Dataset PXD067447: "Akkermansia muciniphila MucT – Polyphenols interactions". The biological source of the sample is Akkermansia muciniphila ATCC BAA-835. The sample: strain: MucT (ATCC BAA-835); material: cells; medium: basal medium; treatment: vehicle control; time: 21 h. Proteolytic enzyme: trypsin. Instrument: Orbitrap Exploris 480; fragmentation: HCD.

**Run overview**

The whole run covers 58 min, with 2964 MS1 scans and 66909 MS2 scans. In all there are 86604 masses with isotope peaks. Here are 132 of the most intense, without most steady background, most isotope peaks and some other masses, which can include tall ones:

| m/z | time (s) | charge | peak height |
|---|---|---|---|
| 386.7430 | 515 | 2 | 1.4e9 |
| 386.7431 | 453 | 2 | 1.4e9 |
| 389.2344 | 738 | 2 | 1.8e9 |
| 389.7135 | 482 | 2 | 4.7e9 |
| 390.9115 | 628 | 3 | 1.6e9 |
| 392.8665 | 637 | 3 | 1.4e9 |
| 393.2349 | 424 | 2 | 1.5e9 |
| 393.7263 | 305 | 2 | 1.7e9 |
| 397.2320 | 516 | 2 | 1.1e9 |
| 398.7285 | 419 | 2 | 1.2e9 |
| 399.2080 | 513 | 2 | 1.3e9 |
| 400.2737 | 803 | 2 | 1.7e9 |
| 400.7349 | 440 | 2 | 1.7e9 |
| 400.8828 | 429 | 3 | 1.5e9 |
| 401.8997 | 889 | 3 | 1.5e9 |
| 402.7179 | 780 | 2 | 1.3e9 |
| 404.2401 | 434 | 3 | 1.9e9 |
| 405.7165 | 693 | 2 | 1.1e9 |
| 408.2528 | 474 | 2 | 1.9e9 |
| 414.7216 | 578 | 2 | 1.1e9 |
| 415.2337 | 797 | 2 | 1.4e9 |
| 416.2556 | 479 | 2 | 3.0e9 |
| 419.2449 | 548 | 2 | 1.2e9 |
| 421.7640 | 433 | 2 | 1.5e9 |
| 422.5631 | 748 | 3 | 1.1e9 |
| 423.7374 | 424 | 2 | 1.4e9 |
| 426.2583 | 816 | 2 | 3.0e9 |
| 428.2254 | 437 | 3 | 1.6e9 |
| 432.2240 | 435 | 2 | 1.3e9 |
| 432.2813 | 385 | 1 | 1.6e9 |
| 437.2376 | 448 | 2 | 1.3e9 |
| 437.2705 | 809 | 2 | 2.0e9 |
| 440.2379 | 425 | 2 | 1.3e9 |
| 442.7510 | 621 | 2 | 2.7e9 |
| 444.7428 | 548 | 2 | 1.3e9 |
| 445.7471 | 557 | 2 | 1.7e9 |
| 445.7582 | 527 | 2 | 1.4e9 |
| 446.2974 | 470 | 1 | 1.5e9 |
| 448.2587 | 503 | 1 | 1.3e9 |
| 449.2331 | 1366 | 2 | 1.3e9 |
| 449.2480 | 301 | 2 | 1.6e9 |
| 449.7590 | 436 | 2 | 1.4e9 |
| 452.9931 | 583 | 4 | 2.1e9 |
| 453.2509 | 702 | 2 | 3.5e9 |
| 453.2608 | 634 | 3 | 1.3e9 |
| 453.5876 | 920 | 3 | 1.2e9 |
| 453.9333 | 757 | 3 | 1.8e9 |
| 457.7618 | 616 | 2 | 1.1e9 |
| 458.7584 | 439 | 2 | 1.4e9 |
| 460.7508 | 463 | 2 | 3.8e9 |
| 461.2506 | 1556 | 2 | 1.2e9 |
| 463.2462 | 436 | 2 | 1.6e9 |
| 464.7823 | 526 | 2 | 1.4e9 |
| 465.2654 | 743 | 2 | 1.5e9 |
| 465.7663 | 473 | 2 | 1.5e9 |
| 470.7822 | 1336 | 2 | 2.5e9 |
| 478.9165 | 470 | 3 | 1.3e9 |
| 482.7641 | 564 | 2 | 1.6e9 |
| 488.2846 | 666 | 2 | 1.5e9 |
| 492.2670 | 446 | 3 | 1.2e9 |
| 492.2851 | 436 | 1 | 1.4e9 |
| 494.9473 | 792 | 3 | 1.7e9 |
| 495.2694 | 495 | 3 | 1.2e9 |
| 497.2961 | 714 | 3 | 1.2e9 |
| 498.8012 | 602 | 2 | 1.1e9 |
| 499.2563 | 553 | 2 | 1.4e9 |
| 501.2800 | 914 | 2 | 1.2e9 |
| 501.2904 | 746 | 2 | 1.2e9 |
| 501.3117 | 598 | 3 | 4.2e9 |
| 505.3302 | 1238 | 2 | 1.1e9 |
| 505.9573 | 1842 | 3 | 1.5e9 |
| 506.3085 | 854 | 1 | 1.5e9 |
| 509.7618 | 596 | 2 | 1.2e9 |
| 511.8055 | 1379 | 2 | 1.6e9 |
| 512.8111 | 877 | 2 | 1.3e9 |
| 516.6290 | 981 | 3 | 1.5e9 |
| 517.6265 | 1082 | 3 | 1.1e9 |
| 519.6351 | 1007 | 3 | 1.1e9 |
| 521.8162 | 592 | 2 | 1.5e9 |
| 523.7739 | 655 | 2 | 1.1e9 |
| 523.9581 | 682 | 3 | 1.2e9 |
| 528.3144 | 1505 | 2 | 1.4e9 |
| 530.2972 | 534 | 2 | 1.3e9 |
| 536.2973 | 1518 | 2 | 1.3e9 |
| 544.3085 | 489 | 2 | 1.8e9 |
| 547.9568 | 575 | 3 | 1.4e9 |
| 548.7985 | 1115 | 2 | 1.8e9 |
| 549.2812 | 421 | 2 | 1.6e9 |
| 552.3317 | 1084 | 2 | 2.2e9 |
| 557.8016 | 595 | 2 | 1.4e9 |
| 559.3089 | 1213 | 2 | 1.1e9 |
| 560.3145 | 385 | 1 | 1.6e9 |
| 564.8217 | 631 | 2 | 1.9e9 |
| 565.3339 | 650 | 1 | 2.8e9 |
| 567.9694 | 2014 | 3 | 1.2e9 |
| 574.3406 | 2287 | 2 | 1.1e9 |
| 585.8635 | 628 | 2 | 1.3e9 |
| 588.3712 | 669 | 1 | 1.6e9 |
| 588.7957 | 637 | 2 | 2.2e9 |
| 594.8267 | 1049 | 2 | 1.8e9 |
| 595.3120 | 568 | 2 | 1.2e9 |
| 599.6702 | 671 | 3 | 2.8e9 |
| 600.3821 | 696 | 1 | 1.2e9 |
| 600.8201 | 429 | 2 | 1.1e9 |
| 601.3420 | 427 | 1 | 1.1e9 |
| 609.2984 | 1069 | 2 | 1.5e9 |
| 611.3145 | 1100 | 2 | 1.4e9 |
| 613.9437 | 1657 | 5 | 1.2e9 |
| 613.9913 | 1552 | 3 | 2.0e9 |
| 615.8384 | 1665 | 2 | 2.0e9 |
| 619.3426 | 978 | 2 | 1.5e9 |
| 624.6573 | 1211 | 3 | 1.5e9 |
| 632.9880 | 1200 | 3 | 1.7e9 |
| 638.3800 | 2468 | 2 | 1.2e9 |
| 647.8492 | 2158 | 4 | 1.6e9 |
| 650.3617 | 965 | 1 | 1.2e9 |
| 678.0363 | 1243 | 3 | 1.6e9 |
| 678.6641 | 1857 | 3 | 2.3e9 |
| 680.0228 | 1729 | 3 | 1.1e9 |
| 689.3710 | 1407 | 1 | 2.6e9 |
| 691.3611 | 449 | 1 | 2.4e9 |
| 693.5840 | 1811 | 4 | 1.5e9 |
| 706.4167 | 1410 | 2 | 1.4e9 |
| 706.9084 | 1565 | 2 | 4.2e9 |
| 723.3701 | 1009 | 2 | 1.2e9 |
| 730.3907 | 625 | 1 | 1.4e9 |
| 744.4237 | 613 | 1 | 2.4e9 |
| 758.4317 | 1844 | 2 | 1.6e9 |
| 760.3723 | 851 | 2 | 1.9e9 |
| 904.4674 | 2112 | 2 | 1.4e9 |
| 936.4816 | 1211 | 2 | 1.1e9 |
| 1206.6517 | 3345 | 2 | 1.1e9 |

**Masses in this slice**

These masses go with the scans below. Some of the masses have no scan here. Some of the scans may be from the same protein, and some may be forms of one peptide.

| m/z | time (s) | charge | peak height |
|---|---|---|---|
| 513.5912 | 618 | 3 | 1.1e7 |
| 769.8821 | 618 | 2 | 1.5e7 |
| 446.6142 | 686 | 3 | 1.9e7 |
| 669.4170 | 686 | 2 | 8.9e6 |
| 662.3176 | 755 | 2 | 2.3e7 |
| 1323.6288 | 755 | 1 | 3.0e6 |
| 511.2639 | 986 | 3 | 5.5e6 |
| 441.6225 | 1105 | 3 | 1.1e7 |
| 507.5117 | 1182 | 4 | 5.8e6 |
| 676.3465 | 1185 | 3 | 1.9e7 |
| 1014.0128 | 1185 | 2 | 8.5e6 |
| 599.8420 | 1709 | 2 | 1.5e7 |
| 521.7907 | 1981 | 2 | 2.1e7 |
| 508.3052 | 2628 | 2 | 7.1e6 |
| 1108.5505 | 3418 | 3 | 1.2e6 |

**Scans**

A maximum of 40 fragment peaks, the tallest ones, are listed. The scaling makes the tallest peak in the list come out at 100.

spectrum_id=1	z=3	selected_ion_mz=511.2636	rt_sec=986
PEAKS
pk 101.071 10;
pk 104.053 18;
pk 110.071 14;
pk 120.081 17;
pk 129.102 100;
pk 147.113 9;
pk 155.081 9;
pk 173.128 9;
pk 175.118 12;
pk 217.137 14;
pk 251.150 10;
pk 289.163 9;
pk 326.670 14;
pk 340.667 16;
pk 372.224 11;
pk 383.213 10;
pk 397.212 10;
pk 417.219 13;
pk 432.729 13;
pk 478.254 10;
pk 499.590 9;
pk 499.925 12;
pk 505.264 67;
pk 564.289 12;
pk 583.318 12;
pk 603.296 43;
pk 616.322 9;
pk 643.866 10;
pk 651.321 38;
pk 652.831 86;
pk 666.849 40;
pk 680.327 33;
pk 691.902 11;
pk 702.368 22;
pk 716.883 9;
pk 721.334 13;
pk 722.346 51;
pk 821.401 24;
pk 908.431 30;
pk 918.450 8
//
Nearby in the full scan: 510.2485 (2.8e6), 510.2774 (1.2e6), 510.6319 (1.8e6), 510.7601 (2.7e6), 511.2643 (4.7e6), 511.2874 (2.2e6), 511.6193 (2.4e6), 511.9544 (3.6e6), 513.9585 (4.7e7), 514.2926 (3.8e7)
Explained peaks: y1+ +R 175.118 | y3+ +GG 289.163 | y4+ +Q 417.219 | y5+ +F 564.289 | y6+ +S 651.321 | y12++ 666.849 | y13++ +A 702.368 | b6-NH3+ 680.327 | b6-NH3++ 340.667 | b7-NH3++ 397.212 | b8-NH3++ 432.729 | a1+ 101.071 | precursor-H2O+++ 505.264 | int. HL 251.150 | imm H 110.071 | imm F 120.081
Plausible peptides:
1) QAGFRHLASFQGGR 90%

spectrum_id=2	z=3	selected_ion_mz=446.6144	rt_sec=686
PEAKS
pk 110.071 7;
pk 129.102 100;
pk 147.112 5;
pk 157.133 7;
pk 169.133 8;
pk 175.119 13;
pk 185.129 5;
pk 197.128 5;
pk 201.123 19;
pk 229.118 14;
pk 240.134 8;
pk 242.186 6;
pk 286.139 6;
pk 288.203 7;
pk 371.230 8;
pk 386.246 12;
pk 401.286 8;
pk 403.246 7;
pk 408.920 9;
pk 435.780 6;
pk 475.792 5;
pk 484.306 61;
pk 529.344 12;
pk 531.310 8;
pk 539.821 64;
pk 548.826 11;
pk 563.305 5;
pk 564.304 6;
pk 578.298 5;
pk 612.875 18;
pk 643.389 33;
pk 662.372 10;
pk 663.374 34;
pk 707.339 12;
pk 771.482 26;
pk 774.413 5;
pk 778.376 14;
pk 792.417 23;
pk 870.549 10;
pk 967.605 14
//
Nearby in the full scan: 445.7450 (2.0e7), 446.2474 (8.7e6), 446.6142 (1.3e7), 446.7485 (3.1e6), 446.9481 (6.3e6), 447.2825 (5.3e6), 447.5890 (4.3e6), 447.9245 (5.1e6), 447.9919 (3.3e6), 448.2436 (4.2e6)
Explained peaks: y1+ +R 175.119 | y2+ +I 288.203 | y3+ +I 401.286 | y4+ +Q 529.344 | y5+ +N 643.389 | y6+ +K 771.482 | y6++ 386.246 | y7+ +V 870.549 | y7++ 435.780 | y8+ +P 967.605 | y8++ 484.306 | y9++ +E 548.826 | y10++ +K 612.875 | y10+++ 408.920 | b2+ +IK 242.186 | b3+ +E 371.230 | y8-NH3++ 475.792 | y9-H2O++ 539.821 | int. PV-CO 169.133 | int. PV 197.128
Plausible peptides:
1) IKEPVKNQIIR 99%

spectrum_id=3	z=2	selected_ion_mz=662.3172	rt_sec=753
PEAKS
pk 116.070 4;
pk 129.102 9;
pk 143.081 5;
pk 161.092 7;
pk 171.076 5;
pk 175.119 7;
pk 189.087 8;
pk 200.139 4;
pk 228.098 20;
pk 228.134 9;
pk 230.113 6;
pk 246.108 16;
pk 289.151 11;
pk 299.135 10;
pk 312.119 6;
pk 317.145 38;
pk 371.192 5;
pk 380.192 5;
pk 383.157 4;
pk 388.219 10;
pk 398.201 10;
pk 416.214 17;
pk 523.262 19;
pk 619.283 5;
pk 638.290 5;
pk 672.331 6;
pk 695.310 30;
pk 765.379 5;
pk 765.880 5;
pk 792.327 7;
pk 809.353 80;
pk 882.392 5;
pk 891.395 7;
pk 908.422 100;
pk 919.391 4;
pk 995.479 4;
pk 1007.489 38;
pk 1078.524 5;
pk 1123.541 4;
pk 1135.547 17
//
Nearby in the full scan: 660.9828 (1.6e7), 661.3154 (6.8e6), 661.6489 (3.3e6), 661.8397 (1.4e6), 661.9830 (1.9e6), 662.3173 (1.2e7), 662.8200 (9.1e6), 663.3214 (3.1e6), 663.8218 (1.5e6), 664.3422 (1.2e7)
Explained peaks: y1+ +R 175.119 | y4+ +YNA 523.262 | y5+ +D 638.290 | y6+ +G 695.310 | y7+ +N 809.353 | y8+ +V 908.422 | y9+ +V 1007.489 | y10+ +A 1078.524 | y11+ +G 1135.547 | b2+ +ST 189.087 | b3+ +G 246.108 | b4+ +A 317.145 | b5+ +V 416.214 | y7-NH3+ 792.327 | y8-NH3+ 891.395 | b2-H2O+ 171.076 | b3-H2O+ 228.098 | b4-H2O+ 299.135 | b5-H2O+ 398.201 | a2+ 161.092 | a4+ 289.151 | a5+ 388.219 | int. GAV 228.134 | int. TGA 230.113
Plausible peptides:
1) STGAVVNGDYNAR 99%

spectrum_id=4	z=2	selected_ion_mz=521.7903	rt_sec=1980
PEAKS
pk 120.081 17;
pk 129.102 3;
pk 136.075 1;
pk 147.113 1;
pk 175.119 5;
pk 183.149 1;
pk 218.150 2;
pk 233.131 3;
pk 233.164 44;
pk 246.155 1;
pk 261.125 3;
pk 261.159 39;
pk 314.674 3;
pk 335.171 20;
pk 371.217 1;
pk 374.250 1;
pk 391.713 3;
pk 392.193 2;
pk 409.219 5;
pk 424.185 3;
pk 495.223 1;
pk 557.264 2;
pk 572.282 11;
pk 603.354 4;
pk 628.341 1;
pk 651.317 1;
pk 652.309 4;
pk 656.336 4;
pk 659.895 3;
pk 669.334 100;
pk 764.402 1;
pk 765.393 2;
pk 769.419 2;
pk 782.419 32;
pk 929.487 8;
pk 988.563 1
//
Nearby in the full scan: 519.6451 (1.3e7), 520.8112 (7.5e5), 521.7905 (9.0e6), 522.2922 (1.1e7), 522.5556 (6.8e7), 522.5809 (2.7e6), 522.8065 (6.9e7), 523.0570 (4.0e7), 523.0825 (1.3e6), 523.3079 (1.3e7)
Explained peaks: y1+ +R 175.119 | y2+ +A 246.155 | y3+ +Y 409.219 | y4+ +Y 572.282 | y5+ +P 669.334 | y5++ 335.171 | y6+ +L 782.419 | y6++ 391.713 | y7+ +F 929.487 | b2+ +LF 261.159 | y3-NH3+ 392.193 | y5-NH3+ 652.309 | y6-NH3+ 765.393 | a2+ 233.164 | int. PY 261.125 | int. PYY 424.185 | int. PYYA 495.223 | imm F 120.081 | imm Y 136.075
Plausible peptides:
1) LFLPYYAR 99%

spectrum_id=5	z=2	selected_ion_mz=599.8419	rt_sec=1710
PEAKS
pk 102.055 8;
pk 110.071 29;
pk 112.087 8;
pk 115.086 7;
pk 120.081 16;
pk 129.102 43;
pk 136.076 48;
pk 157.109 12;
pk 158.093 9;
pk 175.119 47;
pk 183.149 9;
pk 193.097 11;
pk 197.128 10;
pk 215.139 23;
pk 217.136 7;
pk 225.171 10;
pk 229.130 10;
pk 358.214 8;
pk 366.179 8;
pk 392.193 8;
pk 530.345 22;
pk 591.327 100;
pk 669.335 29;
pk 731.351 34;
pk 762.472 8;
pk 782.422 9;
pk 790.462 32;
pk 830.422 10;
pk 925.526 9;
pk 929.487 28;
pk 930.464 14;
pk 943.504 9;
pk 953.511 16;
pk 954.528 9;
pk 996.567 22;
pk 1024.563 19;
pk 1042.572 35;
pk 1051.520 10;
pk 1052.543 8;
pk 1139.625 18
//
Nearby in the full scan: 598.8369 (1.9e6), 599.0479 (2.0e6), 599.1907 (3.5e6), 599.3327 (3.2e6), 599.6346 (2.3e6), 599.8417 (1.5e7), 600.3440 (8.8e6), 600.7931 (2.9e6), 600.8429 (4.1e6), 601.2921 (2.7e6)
Compared with scan 4, the neutral mass is about 156.10 Da heavier. Recurring here: scan 4's y1+, y5+, y6+ and y7+.
Explained peaks: y1+ +R 175.119 | y5+ 669.335 | y6+ +L 782.422 | y7+ +F 929.487 | y8+ +L 1042.572 | b4+ 530.345 | b6+ +PY 790.462 | b8+ +YA 1024.563 | y1-H2O+ 157.109 | y1-NH3+ 158.093 | y2-NH3+ 229.130 | y3-NH3+ 392.193 | a8+ 996.567 | precursor-NH3++ 591.327 | int. FLP 358.214 | imm R-NH3 112.087 | imm F 120.081 | imm Y 136.076
Plausible peptides:
1) RLFLPYYAR 99%

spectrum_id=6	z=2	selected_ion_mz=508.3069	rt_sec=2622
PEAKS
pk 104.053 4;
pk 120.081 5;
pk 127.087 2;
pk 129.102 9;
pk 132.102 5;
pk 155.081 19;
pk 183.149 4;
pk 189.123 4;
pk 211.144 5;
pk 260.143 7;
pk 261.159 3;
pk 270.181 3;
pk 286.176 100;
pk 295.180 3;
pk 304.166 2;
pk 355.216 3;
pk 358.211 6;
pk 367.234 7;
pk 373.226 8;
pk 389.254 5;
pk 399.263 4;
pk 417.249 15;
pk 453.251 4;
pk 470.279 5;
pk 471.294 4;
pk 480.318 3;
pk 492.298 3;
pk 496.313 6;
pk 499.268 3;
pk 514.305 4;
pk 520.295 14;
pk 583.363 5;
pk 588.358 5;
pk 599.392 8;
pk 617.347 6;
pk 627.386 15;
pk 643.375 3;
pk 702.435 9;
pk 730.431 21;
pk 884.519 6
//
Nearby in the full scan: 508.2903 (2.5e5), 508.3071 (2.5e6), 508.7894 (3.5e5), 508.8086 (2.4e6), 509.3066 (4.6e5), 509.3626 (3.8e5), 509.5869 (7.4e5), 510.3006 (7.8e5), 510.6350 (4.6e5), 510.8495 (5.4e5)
Explained peaks: y1+ +I 132.102 | y2+ +G 189.123 | y3+ +P 286.176 | y4+ +L 399.263 | y5+ +P 496.313 | y6+ +F 643.375 | b2+ +MK 260.143 | b3+ +L 373.226 | b4+ +F 520.295 | b5+ +P 617.347 | b6+ +L 730.431 | b3-H2O+ 355.216 | a4+ 492.298 | a6+ 702.435 | int. PG-CO 127.087 | int. PG 155.081 | int. PL-CO 183.149 | int. PL 211.144 | int. LF 261.159 | int. LFP 358.211 | int. KLF 389.254 | int. LFPL 471.294 | imm M 104.053 | imm F 120.081
Plausible peptides:
1) MKLFPLPGI 99%

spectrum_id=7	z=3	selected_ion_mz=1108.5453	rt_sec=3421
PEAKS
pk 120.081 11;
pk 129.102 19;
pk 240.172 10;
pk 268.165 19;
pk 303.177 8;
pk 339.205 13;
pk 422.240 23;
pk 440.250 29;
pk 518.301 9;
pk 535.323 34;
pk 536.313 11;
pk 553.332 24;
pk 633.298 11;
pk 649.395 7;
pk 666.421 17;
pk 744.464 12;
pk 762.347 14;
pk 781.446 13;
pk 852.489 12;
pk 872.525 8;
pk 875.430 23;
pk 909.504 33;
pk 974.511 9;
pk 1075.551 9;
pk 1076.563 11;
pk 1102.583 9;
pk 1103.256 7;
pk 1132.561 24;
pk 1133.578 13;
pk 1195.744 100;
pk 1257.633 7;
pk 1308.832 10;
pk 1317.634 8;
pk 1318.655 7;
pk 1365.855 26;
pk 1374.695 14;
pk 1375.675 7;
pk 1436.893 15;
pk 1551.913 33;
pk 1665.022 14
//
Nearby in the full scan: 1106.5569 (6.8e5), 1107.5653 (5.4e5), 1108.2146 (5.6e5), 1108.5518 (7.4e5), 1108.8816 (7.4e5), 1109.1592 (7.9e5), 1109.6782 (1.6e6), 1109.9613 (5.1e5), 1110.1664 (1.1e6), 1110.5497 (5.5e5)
Explained peaks: none made
Plausible peptides: unknown

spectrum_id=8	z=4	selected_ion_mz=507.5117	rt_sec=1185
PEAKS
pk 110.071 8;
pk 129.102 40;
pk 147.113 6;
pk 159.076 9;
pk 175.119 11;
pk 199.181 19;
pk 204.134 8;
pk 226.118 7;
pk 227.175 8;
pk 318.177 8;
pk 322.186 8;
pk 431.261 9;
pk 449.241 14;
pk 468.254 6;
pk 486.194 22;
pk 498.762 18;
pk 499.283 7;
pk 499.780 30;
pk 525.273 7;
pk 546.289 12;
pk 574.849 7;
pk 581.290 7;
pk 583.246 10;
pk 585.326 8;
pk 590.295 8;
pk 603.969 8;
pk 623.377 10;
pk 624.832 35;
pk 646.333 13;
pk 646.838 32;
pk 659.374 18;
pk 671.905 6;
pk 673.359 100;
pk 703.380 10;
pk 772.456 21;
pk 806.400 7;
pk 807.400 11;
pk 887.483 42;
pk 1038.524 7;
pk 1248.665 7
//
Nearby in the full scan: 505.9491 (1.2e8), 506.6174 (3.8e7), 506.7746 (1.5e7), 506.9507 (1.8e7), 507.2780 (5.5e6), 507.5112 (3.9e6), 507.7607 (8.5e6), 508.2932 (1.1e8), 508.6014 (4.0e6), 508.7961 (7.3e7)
Explained peaks: y1+ +R 175.119 | y2+ +F 322.186 | y3++ +E 226.118 | y8+ 1038.524 | y10+ +PL 1248.665 | y10++ 624.832 | y11++ +P 673.359 | y11+++ 449.241 | b5+ 486.194 | b6+ +P 583.246 | a2+ 159.076
Plausible peptides:
1) DAQGNPVPPLSDKEKEFR 90%
Looks chimeric with: KDLLDINGK, charge 2, m/z 508.29; its peaks: y1+ 147.113 | y2+ 204.134 | y3+ 318.177 | y4+ 431.261 | y5+ 546.289 | b5+ 585.326 | y6+ 659.374 | y7+ 772.456 | y8+ 887.483

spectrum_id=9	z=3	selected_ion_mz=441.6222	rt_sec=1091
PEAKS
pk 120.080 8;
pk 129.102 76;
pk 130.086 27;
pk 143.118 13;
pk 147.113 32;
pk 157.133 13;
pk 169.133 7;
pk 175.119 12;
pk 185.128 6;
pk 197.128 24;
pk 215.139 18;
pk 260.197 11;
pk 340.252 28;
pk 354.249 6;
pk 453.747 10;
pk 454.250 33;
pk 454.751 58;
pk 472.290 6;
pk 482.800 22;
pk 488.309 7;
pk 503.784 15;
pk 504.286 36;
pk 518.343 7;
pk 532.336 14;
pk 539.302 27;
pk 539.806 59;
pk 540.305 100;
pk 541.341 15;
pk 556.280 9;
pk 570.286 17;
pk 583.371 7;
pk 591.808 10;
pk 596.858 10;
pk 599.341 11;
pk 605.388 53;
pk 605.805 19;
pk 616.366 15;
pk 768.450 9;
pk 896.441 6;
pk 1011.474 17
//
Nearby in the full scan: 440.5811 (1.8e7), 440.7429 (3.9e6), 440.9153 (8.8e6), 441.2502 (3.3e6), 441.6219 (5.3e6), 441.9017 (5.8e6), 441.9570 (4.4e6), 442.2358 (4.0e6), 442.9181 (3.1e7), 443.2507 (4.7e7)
Explained peaks: y1+ +K 147.113 | y2+ +L 260.197 | y4+ +EV 488.309 | y5+ +Q 616.366 | y9++ 541.341 | y10++ +K 605.388 | b6++ 354.249 | b8++ +QE 482.800 | b9++ +V 532.336 | y1-H2O+ 129.102 | y1-NH3+ 130.086 | y5-NH3+ 599.341
Plausible peptides:
1) IKRLPVQEVLK 99%

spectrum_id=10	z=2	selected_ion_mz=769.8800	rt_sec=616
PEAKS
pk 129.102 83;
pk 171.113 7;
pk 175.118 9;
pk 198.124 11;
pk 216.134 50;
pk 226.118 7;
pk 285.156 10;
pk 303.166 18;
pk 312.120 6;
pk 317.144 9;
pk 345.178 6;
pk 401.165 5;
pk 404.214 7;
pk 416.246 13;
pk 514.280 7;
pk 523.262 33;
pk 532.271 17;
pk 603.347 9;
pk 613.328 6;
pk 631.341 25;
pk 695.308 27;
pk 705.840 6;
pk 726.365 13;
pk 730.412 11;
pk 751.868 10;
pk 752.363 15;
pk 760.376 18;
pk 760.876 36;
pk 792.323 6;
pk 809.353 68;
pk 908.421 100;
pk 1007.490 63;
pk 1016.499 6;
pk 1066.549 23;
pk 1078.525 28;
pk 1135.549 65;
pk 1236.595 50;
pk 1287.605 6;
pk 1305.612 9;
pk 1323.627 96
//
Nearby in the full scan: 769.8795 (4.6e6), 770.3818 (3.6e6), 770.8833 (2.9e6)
Against scan 3, the neutral mass is about 215.13 Da heavier. Shared peaks include scan 3's y1+, y4+, y6+, y7+, y8+, y9+, y10+ and y11+. Moved by the same mass: that scan's b2+ to 404.214 (b4+ here), b4+ to 532.271 (b6+ here), b5+ to 631.341 (b7+ here).
Explained peaks: y1+ +R 175.118 | y4+ +YNA 523.262 | y6+ +GD 695.308 | y7+ +N 809.353 | y8+ +V 908.421 | y9+ +V 1007.490 | y10+ +A 1078.525 | y11+ +G 1135.549 | y12+ +T 1236.595 | y13+ +S 1323.627 | y14++ +K 726.365 | b2+ +SK 216.134 | b3+ +S 303.166 | b4+ +T 404.214 | b6+ +GA 532.271 | b7+ +V 631.341 | b8+ +V 730.412 | b11+ +NGD 1016.499 | y7-NH3+ 792.323 | y13-H2O+ 1305.612 | b2-H2O+ 198.124 | b3-H2O+ 285.156 | b7-H2O+ 613.328 | a7+ 603.347 | precursor-H2O++ 760.876 | int. AV 171.113 | int. STGA 317.144
Plausible peptides:
1) SKSTGAVVNGDYNAR 99%

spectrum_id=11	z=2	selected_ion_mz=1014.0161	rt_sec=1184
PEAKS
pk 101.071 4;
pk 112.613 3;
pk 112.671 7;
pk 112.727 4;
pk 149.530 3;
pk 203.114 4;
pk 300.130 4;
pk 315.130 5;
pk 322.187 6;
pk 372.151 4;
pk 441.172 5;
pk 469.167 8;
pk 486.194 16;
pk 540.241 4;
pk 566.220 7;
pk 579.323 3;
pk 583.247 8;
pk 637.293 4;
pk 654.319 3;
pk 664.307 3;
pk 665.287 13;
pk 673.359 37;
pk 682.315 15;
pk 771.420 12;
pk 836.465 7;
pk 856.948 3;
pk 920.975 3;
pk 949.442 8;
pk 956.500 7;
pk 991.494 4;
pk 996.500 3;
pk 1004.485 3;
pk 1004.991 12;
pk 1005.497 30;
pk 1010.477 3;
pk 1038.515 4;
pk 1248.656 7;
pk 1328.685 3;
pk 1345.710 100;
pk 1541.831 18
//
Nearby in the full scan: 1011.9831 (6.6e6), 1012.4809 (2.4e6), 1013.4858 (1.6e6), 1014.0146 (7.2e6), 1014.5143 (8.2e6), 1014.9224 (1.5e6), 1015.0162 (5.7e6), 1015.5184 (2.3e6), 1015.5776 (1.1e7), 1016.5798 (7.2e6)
Same neutral mass as scan 8, in a different charge state and at about the same time. Shared peaks include that scan's b5+, b6+, y2+, y8+, y10+ and y11++.
Explained peaks: y2+ +FR 322.187 | y4+ +KE 579.323 | y6+ +KE 836.465 | y8+ +SD 1038.515 | y10+ +PL 1248.656 | y11+ +P 1345.710 | y11++ 673.359 | y13+ +PV 1541.831 | y13++ 771.420 | y15++ +GN 856.948 | y16++ +Q 920.975 | y17++ +A 956.500 | b3+ +DAQ 315.130 | b4+ +G 372.151 | b5+ +N 486.194 | b6+ +P 583.247 | b7+ +V 682.315 | y11-NH3+ 1328.685 | b5-NH3+ 469.167 | b6-NH3+ 566.220 | b7-H2O+ 664.307 | b7-NH3+ 665.287 | a7+ 654.319 | precursor-NH3++ 1005.497 | int. QGN 300.130 | imm Q 101.071
Plausible peptides:
1) DAQGNPVPPLSDKEKEFR 99%

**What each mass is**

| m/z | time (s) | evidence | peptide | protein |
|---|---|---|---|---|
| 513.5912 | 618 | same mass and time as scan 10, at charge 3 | SKSTGAVVNGDYNAR | ErfK/YbiS/YcfS/YnhG family protein (B2UPP2) |
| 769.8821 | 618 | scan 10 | SKSTGAVVNGDYNAR | ErfK/YbiS/YcfS/YnhG family protein (B2UPP2) |
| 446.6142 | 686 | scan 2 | IKEPVKNQIIR | Uncharacterized protein (B2ULG4) |
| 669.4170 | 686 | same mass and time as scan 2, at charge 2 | IKEPVKNQIIR | Uncharacterized protein (B2ULG4) |
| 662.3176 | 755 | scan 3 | STGAVVNGDYNAR | ErfK/YbiS/YcfS/YnhG family protein (B2UPP2) |
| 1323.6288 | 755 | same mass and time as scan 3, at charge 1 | STGAVVNGDYNAR | ErfK/YbiS/YcfS/YnhG family protein (B2UPP2) |
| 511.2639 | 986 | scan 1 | QAGFRHLASFQGGR | Histidinol-phosphatase (B2UKX6) |
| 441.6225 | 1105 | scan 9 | IKRLPVQEVLK | Uncharacterized protein (B2ULG4) |
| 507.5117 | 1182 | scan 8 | DAQGNPVPPLSDKEKEFR | Uncharacterized protein (B2ULG4) |
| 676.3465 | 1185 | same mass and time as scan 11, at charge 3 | DAQGNPVPPLSDKEKEFR | Uncharacterized protein (B2ULG4) |
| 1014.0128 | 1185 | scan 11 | DAQGNPVPPLSDKEKEFR | Uncharacterized protein (B2ULG4) |
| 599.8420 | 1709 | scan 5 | RLFLPYYAR | Uncharacterized protein (B2ULG4) |
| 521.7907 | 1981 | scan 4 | LFLPYYAR | Uncharacterized protein (B2ULG4) |
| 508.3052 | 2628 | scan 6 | MKLFPLPGI | Histidinol-phosphatase (B2UKX6) |
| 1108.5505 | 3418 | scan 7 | unknown | - |

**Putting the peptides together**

- Scans 1 and 6: 2 peptides of Histidinol-phosphatase (Amuc_1427, B2UKX6). These scans cover residues 247-269 of its 269 residues.
- Scans 2, 4, 5, 8, 9 and 11: 5 peptides of Uncharacterized protein (Amuc_1530, B2ULG4). These scans cover residues 142-161, 178-195 and 202-212 of its 305 residues.
- Scans 3 and 10: 2 peptides of ErfK/YbiS/YcfS/YnhG family protein (Amuc_2111, B2UPP2). These scans cover residues 136-150 of its 215 residues.